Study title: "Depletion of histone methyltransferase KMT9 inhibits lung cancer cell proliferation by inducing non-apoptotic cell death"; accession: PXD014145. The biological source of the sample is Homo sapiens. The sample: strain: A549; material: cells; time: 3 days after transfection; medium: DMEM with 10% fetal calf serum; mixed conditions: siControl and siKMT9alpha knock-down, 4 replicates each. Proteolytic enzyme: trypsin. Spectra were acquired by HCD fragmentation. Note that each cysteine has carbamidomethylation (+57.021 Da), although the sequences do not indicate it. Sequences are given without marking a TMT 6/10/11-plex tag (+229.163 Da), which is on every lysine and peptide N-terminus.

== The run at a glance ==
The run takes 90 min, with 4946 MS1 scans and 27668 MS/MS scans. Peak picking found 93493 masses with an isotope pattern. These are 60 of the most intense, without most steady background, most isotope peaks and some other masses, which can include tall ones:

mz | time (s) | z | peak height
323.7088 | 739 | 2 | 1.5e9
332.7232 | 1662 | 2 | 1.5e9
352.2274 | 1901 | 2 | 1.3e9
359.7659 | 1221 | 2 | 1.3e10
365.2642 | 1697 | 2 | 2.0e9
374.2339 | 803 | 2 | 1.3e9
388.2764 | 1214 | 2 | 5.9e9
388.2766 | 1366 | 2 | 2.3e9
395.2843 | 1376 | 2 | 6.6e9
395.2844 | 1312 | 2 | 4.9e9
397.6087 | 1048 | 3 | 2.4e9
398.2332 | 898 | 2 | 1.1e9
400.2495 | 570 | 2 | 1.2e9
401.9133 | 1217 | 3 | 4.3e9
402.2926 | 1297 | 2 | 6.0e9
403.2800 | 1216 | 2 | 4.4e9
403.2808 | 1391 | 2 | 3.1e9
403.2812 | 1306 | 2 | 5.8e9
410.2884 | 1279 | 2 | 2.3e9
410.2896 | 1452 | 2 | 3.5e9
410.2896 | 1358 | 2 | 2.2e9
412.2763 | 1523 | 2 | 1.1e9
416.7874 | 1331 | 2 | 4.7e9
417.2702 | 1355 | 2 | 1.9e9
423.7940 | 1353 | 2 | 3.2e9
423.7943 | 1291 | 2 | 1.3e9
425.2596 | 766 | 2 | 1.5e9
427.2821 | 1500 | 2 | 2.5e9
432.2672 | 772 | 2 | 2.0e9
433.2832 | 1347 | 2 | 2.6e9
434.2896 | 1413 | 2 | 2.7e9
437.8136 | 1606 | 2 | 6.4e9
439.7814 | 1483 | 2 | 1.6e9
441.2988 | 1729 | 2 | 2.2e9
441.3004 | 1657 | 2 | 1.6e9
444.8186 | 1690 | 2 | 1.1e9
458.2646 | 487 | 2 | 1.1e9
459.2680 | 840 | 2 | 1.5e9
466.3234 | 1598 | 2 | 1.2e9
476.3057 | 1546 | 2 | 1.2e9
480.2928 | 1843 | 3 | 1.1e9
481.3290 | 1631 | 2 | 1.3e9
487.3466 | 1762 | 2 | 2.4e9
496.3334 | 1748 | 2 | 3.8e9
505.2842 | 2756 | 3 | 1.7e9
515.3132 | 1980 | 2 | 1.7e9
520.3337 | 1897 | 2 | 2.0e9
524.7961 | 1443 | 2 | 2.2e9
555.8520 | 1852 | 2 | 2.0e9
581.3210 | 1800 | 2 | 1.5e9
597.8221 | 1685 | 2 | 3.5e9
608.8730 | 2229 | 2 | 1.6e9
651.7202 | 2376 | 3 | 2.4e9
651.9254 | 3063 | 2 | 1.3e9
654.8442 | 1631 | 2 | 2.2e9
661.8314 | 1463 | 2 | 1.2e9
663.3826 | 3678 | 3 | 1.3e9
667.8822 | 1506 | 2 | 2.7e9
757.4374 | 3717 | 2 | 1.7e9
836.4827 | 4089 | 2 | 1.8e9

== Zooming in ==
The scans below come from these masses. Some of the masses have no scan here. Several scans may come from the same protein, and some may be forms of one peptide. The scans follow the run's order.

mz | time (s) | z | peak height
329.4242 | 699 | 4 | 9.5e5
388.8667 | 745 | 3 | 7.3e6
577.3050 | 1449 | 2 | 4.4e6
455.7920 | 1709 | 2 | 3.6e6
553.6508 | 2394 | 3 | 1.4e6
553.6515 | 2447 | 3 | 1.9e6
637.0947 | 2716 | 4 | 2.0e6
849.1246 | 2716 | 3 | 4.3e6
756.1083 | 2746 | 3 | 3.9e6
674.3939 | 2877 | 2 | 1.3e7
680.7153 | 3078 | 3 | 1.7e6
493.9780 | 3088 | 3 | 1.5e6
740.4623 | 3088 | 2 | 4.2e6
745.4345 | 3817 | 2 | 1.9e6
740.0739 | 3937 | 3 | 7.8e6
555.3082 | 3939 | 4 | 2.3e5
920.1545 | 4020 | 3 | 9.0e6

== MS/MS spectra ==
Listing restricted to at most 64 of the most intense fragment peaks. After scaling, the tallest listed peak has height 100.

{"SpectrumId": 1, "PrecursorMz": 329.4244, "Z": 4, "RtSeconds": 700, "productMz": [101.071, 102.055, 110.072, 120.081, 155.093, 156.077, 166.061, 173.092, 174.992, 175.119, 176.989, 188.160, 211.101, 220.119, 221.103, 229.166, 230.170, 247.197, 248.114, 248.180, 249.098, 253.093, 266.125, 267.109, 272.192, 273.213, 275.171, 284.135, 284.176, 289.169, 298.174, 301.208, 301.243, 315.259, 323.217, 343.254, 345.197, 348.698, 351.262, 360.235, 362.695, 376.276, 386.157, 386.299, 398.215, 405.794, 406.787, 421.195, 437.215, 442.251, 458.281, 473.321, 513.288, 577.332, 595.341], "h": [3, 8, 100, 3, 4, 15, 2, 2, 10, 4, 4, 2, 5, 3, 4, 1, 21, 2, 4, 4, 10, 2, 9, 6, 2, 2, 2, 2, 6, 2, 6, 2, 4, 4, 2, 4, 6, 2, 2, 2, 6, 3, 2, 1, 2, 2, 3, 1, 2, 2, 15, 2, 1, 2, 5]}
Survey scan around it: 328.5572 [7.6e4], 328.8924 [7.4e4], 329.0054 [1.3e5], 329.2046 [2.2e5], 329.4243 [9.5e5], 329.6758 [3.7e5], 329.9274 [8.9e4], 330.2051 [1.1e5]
Fragment assignments:
156.077  y1
284.135  y2
421.195  y3
211.101  y3^2+
343.254  b1
458.281  b2
595.341  b3
298.174  b3^2+
362.695  b4^2+
398.215  b5^2+
266.125  y2-18
267.109  y2-17
577.332  b3-18
289.169  b3-18^2+
315.259  a1
253.093  internal DH
437.215  internal HEAV
101.071  immonium Q
102.055  immonium E
110.072  immonium H
230.170  intact tag
What it could be:
* LDHEAVHQH, 99%
Protein: Protocadherin Fat 1 (FAT1, Q14517)

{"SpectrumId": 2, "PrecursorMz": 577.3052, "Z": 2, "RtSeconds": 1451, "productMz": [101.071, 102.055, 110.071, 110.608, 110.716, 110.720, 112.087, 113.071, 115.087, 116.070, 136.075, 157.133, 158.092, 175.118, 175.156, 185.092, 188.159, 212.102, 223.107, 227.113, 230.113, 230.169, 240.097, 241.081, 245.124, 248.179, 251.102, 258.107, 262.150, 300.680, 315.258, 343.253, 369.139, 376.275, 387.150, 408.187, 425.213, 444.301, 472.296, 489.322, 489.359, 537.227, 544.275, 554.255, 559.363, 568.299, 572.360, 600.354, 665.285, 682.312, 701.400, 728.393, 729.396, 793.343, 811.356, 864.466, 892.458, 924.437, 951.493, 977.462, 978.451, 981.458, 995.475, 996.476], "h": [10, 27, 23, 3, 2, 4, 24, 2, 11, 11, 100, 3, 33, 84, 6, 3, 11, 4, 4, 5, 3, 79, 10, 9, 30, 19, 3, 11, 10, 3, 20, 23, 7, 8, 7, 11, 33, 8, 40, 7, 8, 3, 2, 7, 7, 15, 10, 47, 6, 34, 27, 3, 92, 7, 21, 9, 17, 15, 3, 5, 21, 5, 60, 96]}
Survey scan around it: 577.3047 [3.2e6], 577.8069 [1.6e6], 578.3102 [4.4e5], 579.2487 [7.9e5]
Fragment assignments:
175.118  y1
262.150  y2
425.213  y3
554.255  y4
682.312  y5
811.356  y6
343.253  b1
472.296  b2
600.354  b3
729.396  b4
892.458  b5
158.092  y1-17
245.124  y2-17
408.187  y3-17
537.227  y4-17
665.285  y5-17
793.343  y6-18
315.258  a1
444.301  a2
572.360  a3
701.400  a4
864.466  a5
568.299  parent-18^2+
223.107  internal YS-28
230.113  internal EQ-28
240.097  internal EQ-18
251.102  internal YS
258.107  internal EQ
369.139  internal EQE-18
387.150  internal EQE
101.071  immonium Q
102.055  immonium E
112.087  immonium R-17
136.075  immonium Y
230.169  intact tag
What it could be:
* LEQEYSR, 99%
Protein: Disks large homolog 5 (DLG5, Q8TDM6)

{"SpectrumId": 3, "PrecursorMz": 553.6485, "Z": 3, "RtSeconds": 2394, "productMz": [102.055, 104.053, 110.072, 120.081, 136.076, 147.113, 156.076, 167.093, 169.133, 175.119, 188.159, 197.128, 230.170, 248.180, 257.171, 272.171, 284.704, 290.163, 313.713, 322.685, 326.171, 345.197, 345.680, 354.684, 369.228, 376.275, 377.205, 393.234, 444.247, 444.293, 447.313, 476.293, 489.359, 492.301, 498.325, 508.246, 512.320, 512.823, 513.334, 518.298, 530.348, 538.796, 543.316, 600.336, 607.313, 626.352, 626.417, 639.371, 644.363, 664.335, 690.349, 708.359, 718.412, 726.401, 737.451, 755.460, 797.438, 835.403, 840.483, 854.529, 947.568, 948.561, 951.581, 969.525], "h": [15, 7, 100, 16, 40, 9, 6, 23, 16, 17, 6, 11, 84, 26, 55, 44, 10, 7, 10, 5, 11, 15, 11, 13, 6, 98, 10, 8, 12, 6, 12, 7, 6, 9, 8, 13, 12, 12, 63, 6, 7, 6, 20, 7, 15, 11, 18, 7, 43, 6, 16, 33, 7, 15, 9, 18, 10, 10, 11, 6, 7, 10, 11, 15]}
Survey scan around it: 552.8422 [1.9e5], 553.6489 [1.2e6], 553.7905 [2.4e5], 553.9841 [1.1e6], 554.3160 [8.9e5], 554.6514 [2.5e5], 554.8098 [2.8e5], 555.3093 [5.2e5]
Fragment assignments:
376.275  y1
513.334  y2
257.171  y2^2+
626.417  y3
313.713  y3^2+
755.460  y4
854.529  y5
951.581  y6
476.293  y6^2+
377.205  b1
508.246  b2
607.313  b3
708.359  b4
737.451  y4-18
369.228  y4-18^2+
444.247  b2-64
543.316  b3-64
644.363  b4-64
690.349  b4-18
840.483  b6-64
969.525  b7-64
169.133  internal PV-28
197.128  internal PV
326.171  internal PVE
102.055  immonium E
104.053  immonium M
110.072  immonium H
230.170  intact tag
What it could be:
* M(+15.99)MVTPVELHK, 95%
Protein: 1,25-dihydroxyvitamin D(3) 24-hydroxylase, mitochondrial (CYP24A1, Q07973)

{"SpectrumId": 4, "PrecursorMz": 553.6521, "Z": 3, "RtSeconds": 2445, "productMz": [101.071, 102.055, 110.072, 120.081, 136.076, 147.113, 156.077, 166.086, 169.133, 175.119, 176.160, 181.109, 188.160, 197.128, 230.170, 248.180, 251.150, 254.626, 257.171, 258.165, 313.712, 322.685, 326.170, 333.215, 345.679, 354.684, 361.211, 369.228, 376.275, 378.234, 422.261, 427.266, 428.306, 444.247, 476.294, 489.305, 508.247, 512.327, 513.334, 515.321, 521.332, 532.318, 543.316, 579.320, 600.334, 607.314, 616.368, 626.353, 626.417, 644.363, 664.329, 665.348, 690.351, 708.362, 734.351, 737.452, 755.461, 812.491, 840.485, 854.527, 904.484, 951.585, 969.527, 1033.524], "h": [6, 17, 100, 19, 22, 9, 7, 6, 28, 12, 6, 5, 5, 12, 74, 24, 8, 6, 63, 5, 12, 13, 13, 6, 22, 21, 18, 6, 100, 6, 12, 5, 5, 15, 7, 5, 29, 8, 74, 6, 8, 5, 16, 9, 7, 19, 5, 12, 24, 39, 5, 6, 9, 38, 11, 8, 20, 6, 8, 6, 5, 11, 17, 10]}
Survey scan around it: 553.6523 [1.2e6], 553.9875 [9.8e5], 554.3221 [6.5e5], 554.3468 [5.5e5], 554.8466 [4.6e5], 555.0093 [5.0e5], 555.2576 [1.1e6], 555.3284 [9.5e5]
The same precursor as scan 3. A modification may sit on another residue here, which would move the fragments between the two sites. Shared peaks include scan 3's y2, y2^2+, y3, y3^2+, y4, y5, y6 and y6^2+.
Fragment assignments:
376.275  y1
513.334  y2
257.171  y2^2+
626.417  y3
313.712  y3^2+
755.461  y4
378.234  y4^2+
854.527  y5
951.585  y6
476.294  y6^2+
361.211  b1
508.247  b2
607.314  b3
708.362  b4
904.484  b6
1033.524  b7
737.452  y4-18
369.228  y4-18^2+
444.247  b2-64
543.316  b3-64
644.363  b4-64
690.351  b4-18
840.485  b6-64
969.527  b7-64
333.215  a1
579.320  a3
532.318  parent-64^3+
169.133  internal PV-28
197.128  internal PV
251.150  internal LH
326.170  internal PVE
102.055  immonium E
110.072  immonium H
230.170  intact tag
What it could be:
* MM(+15.99)VTPVELHK, 98%
Protein: 1,25-dihydroxyvitamin D(3) 24-hydroxylase, mitochondrial (CYP24A1, Q07973)

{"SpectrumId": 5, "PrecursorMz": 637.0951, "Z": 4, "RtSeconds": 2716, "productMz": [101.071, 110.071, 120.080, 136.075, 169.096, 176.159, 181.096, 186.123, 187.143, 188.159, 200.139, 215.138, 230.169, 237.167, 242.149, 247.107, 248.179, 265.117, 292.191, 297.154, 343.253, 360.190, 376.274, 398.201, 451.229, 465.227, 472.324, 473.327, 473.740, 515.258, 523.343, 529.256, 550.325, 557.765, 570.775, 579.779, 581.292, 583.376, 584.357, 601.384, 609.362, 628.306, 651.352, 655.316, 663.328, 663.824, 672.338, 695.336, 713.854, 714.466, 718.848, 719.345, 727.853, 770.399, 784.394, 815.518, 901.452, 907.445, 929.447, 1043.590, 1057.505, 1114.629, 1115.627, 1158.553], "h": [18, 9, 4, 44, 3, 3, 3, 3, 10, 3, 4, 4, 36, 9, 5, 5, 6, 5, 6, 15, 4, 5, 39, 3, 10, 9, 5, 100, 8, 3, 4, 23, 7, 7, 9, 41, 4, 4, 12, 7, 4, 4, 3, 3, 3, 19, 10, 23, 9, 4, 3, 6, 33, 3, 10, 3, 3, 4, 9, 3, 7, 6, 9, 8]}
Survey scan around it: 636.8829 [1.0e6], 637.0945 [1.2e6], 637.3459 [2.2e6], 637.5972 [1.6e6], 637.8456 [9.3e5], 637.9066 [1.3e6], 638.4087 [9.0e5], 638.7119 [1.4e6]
Fragment assignments:
376.274  y1
473.327  y2
237.167  y2^2+
601.384  y3
714.466  y4
815.518  y5
581.292  b3
695.336  b4
929.447  b6
465.227  b6^2+
1057.505  b7
529.256  b7^2+
1158.553  b8
579.779  b8^2+
628.306  b9^2+
663.824  b10^2+
727.853  b11^2+
784.394  b12^2+
583.376  y3-18
584.357  y3-17
570.775  b8-18^2+
655.316  b10-17^2+
718.848  b11-18^2+
719.345  b11-17^2+
907.445  b14-18^2+
901.452  a6
169.096  internal PA
187.143  internal TL-28
215.138  internal TL
242.149  internal QL
247.107  internal YT-18
265.117  internal YT
297.154  internal PAQ
398.201  internal QTPA
101.071  immonium Q
110.071  immonium H
136.075  immonium Y
230.169  intact tag
What it could be:
* YGMNPHQTPAQLYTLQPK, 99%
Protein: Bifunctional purine biosynthesis protein ATIC (ATIC, P31939)

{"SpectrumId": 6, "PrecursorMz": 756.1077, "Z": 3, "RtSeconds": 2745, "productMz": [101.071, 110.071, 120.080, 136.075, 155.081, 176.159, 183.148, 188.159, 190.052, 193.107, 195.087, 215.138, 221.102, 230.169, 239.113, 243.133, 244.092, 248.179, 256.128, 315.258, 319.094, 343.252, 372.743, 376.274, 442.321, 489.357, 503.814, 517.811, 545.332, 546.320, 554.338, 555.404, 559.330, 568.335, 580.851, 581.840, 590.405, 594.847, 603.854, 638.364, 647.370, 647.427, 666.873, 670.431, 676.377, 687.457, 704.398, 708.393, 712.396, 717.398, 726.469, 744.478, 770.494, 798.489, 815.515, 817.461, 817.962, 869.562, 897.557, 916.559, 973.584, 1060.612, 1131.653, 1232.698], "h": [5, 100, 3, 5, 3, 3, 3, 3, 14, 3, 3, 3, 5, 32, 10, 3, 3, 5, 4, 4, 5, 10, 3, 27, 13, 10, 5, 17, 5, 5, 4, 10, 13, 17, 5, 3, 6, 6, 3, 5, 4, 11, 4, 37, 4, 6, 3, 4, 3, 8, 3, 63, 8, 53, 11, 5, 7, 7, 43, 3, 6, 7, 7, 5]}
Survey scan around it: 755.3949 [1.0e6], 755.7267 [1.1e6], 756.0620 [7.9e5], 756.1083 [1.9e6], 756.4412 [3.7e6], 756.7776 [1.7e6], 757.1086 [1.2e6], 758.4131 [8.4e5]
Fragment assignments:
376.274  y1
489.357  y2
590.405  y3
647.427  y4
744.478  y5
372.743  y5^2+
815.515  y6
916.559  y7
973.584  y8
1060.612  y9
1131.653  y10
1232.698  y11
343.252  b1
442.321  b2
555.404  b3
670.431  b4
798.489  b5
897.557  b6
517.811  b7^2+
568.335  b8^2+
603.854  b9^2+
647.370  b10^2+
726.469  y5-18
676.377  y12-18^2+
559.330  b8-18^2+
594.847  b9-18^2+
638.364  b10-18^2+
666.873  b11-18^2+
717.398  b12-18^2+
315.258  a1
770.494  a5
869.562  a6
155.081  internal PG
215.138  internal TL
221.102  internal HT-18
239.113  internal HT
244.092  internal DQ
256.128  internal PGT
101.071  immonium Q
110.071  immonium H
230.169  intact tag
What it could be:
* LVLDQVHTASGTAPGTLK, 99%
Protein: Protocadherin Fat 1 (FAT1, Q14517)

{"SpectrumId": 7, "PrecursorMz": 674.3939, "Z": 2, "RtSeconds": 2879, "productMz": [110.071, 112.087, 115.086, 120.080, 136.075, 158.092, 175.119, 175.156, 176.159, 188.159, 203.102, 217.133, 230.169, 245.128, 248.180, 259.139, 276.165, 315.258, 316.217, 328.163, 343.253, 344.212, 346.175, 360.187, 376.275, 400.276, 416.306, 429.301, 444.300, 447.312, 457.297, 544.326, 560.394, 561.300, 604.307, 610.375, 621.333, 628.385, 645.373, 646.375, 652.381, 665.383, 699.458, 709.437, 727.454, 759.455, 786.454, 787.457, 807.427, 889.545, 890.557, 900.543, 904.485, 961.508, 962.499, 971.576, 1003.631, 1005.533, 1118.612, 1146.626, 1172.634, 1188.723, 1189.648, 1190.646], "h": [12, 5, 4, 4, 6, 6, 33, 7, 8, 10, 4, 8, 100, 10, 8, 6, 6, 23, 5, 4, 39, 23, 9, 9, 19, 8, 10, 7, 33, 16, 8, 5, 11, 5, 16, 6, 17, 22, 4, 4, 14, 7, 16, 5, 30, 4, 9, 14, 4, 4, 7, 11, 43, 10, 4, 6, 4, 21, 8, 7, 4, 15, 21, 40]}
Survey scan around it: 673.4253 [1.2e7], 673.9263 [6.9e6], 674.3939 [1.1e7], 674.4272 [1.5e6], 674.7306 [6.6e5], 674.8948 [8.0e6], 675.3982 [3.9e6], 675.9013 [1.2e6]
Fragment assignments:
175.119  y1
276.165  y2
621.333  y5
807.427  y7
904.485  y8
1005.533  y9
343.253  b1
444.300  b2
628.385  b4
727.454  b5
971.576  b7
158.092  y1-17
259.139  y2-17
360.187  y3-17
604.307  y5-17
610.375  b4-18
709.437  b5-18
315.258  a1
416.306  a2
699.458  a5
665.383  parent-18^2+
203.102  internal TT
217.133  internal PF-28
245.128  internal PF
328.163  internal PFT-18
346.175  internal PFT
112.087  immonium R-17
120.080  immonium F
230.169  intact tag
What it could be:
* LTPSVPFTTR, 99%
Protein: 1,25-dihydroxyvitamin D(3) 24-hydroxylase, mitochondrial (CYP24A1, Q07973)

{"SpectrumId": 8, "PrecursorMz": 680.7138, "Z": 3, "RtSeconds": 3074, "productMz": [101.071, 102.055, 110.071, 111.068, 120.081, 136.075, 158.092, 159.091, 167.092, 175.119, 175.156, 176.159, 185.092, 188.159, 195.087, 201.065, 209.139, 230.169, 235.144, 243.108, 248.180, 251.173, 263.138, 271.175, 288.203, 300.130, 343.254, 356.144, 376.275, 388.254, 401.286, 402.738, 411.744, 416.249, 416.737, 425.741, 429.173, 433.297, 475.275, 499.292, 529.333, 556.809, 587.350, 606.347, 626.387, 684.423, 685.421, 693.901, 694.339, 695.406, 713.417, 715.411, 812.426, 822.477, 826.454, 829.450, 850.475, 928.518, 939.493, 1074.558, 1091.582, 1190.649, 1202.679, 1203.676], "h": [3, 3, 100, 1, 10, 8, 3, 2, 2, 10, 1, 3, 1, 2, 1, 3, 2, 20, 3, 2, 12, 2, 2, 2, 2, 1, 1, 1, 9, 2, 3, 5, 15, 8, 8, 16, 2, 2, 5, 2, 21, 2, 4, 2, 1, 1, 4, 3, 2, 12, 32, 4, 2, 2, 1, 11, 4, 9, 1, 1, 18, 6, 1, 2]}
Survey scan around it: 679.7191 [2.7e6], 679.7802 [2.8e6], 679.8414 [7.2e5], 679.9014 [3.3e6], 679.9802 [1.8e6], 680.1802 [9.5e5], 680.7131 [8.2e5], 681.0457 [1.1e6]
Fragment assignments:
175.119  y1
288.203  y2
401.286  y3
587.350  y5
715.411  y6
829.450  y7
928.518  y8
1091.582  y9
1190.649  y10
416.249  b1
529.333  b2
626.387  b3
713.417  b4
850.475  b5
425.741  b5^2+
475.275  b6^2+
556.809  b7^2+
606.347  b8^2+
158.092  y1-17
271.175  y2-17
812.426  y7-17
1074.558  y9-17
695.406  b4-18
416.737  b5-18^2+
388.254  a1
685.421  a4
822.477  a5
185.092  internal PS
235.144  internal VY-28
243.108  internal NQ
263.138  internal VY
300.130  internal NQG
429.173  internal NQGE
101.071  immonium Q
102.055  immonium E
110.071  immonium H
136.075  immonium Y
159.091  immonium W
230.169  intact tag
What it could be:
* WLPSHVYVNQGEILR, 99%
Protein: Prostate tumor-overexpressed gene 1 protein (PTOV1, Q86YD1)

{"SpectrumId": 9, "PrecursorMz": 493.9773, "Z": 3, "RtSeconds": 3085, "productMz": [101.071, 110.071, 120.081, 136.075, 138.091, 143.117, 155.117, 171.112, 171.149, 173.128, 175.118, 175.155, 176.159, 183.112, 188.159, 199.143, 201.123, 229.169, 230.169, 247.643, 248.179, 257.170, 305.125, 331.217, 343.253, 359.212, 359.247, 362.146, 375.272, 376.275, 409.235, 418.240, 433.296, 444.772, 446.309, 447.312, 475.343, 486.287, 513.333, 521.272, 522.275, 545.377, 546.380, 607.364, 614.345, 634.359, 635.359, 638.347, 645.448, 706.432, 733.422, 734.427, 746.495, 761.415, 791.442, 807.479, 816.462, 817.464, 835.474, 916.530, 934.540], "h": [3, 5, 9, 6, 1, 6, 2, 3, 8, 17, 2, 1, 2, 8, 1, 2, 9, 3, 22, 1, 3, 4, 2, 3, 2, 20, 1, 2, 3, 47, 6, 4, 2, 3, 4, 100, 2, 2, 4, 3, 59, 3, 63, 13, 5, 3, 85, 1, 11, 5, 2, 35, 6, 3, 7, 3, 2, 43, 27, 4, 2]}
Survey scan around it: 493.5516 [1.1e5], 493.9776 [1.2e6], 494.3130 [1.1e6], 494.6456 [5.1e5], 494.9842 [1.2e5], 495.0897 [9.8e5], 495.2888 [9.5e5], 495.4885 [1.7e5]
Fragment assignments:
376.275  y1
447.312  y2
546.380  y3
645.448  y4
746.495  y5
359.212  b1
522.275  b2
635.359  b3
734.427  b4
835.474  b5
934.540  b6
359.247  y1-17
817.464  b5-18
916.530  b6-18
331.217  a1
607.364  a3
706.432  a4
807.479  a5
143.117  internal VA-28
171.112  internal VA
171.149  internal VV-28
173.128  internal VT-28
183.112  internal VT-18
199.143  internal VV
201.123  internal VT
136.075  immonium Y
230.169  intact tag
What it could be:
* EYLVTVVAK, 99%
Protein: Protocadherin Fat 1 (FAT1, Q14517)

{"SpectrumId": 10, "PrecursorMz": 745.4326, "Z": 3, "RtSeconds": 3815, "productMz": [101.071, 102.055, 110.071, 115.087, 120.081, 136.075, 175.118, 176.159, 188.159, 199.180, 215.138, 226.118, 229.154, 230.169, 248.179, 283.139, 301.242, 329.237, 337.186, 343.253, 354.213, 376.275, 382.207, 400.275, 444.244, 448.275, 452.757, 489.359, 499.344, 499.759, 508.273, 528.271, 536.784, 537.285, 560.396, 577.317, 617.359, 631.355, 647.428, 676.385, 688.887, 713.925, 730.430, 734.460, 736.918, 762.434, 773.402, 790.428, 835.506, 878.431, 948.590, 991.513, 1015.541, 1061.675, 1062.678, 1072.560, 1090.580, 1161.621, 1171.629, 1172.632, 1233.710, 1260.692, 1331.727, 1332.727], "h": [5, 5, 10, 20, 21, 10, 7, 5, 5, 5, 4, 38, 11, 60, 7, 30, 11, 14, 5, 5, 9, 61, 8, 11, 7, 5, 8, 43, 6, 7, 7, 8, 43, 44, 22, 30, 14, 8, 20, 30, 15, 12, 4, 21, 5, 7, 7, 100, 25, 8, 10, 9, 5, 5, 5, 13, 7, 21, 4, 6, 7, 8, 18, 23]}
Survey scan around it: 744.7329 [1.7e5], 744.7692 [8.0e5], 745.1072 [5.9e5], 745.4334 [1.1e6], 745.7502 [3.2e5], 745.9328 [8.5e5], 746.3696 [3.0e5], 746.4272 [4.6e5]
Fragment assignments:
376.275  y1
489.359  y2
560.396  y3
647.428  y4
734.460  y5
835.506  y6
948.590  y7
1061.675  y8
448.275  b2
577.317  b3
676.385  b4
790.428  b5
1015.541  b7
1072.560  b8
1171.629  b9
773.402  b5-17
762.434  a5
215.138  internal LT
226.118  internal PQ
283.139  internal PQG
382.207  internal PQGV
101.071  immonium Q
102.055  immonium E
120.081  immonium F
230.169  intact tag
1062.678  y8 M+1
1172.632  b9 M+1
What it could be:
* AFEVNPQGVLLTSSAIK with an M+2 precursor, 90%
Protein: Protocadherin Fat 1 (FAT1, Q14517)

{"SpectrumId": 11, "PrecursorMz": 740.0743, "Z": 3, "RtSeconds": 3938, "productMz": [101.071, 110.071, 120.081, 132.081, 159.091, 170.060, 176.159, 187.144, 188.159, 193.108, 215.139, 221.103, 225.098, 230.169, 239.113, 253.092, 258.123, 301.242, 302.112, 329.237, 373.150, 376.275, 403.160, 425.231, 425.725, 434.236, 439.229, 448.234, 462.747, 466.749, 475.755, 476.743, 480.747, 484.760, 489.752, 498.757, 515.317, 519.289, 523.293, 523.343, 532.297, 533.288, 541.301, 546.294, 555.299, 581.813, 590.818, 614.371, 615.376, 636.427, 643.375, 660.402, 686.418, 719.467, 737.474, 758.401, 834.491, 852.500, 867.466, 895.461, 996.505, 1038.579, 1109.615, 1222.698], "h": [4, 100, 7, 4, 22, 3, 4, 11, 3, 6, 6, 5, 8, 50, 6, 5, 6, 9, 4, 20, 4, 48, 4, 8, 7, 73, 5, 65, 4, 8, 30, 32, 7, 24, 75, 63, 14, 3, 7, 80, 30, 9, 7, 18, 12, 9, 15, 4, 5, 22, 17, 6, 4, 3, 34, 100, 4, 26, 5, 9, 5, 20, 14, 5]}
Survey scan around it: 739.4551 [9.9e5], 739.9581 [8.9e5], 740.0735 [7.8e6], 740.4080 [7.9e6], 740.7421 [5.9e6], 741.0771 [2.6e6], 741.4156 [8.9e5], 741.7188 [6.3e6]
Fragment assignments:
376.275  y1
523.343  y2
636.427  y3
737.474  y4
852.500  y5
1038.579  y6
1222.698  y8
329.237  b1
515.317  b2
643.375  b3
758.401  b4
895.461  b5
448.234  b5^2+
996.505  b6
498.757  b6^2+
555.299  b7^2+
590.818  b8^2+
719.467  y4-18
834.491  y5-18
439.229  b5-18^2+
489.752  b6-18^2+
546.294  b7-18^2+
581.813  b8-18^2+
301.242  a1
615.376  a3
867.466  a5
187.144  internal TL-28
215.139  internal TL
221.103  internal HT-18
225.098  internal DH-28
239.113  internal HT
253.092  internal DH
258.123  internal AW
302.112  internal WD
373.150  internal AWD
403.160  internal WDT
101.071  immonium Q
110.071  immonium H
120.081  immonium F
159.091  immonium W
230.169  intact tag
What it could be:
* VWQDHTLAWDTIFK, 99%
Protein: 1,25-dihydroxyvitamin D(3) 24-hydroxylase, mitochondrial (CYP24A1, Q07973)

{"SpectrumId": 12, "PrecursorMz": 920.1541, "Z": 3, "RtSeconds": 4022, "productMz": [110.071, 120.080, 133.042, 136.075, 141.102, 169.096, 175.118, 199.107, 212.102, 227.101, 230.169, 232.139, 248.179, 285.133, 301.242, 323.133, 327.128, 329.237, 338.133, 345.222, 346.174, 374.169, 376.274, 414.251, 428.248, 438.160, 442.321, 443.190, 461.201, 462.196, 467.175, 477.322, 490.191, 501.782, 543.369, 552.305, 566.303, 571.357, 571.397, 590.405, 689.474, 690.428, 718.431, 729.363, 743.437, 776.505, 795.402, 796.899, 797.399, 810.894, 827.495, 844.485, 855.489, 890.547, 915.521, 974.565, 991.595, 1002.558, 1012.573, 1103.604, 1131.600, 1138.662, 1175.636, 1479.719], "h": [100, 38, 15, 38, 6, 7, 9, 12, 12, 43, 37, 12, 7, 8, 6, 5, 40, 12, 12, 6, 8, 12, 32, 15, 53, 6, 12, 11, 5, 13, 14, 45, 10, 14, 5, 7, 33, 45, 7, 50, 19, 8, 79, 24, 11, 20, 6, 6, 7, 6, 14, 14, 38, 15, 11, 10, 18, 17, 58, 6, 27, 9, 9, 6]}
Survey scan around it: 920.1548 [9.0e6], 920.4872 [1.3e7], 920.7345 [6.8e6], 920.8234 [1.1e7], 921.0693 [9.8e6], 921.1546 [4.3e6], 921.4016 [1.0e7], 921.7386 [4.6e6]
Fragment assignments:
376.274  y1
477.322  y2
590.405  y3
689.474  y4
776.505  y5
890.547  y6
991.595  y7
1138.662  y8
329.237  b1
442.321  b2
718.431  b4
855.489  b5
428.248  b5^2+
1002.558  b6
501.782  b6^2+
1131.600  b7
566.303  b7^2+
729.363  b10^2+
810.894  b11^2+
974.565  y7-17
301.242  a1
543.369  a3
827.495  a5
1103.604  a7
199.107  internal EP-28
212.102  internal PN
227.101  internal EP
285.133  internal FH
327.128  internal PND
374.169  internal FEP
490.191  internal PNDY
110.071  immonium H
120.080  immonium F
136.075  immonium Y
230.169  intact tag
What it could be:
* VLEFHFEPNDYFTNSVLTK, 99%
Protein: Nucleosome assembly protein 1-like 4 (NAP1L4, Q99733)

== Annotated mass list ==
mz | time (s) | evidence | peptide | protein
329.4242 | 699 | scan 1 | LDHEAVHQH | FAT1
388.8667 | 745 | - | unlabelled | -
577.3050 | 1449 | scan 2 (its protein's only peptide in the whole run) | LEQEYSR | DLG5 (rests on one peptide)
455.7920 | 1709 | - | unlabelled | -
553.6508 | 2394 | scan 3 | M(+15.99)MVTPVELHK | CYP24A1
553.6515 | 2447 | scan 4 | MM(+15.99)VTPVELHK | CYP24A1
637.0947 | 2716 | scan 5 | YGMNPHQTPAQLYTLQPK | ATIC
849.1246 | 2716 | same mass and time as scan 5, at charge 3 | YGMNPHQTPAQLYTLQPK | ATIC
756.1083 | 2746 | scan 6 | LVLDQVHTASGTAPGTLK | FAT1
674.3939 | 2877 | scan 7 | LTPSVPFTTR | CYP24A1
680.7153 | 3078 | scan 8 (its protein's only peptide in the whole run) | WLPSHVYVNQGEILR | PTOV1 (rests on one peptide)
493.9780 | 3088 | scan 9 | EYLVTVVAK | FAT1
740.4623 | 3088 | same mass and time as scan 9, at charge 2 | EYLVTVVAK | FAT1
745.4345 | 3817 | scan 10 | AFEVNPQGVLLTSSAIK with an M+2 precursor | FAT1
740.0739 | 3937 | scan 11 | VWQDHTLAWDTIFK | CYP24A1
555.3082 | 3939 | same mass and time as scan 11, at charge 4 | VWQDHTLAWDTIFK | CYP24A1
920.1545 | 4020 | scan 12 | VLEFHFEPNDYFTNSVLTK | NAP1L4

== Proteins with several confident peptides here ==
- Scans 1, 6, 9 and 10: 4 peptides of Protocadherin Fat 1 (FAT1, Q14517). These scans cover residues 1520-1528, 2149-2157, 3488-3504 and 3925-3942 of its 4588 residues.
- Scans 3, 4, 7 and 11: 3 peptides of 1,25-dihydroxyvitamin D(3) 24-hydroxylase, mitochondrial (CYP24A1, Q07973). These scans cover residues 252-261, 267-280 and 387-396 of its 514 residues.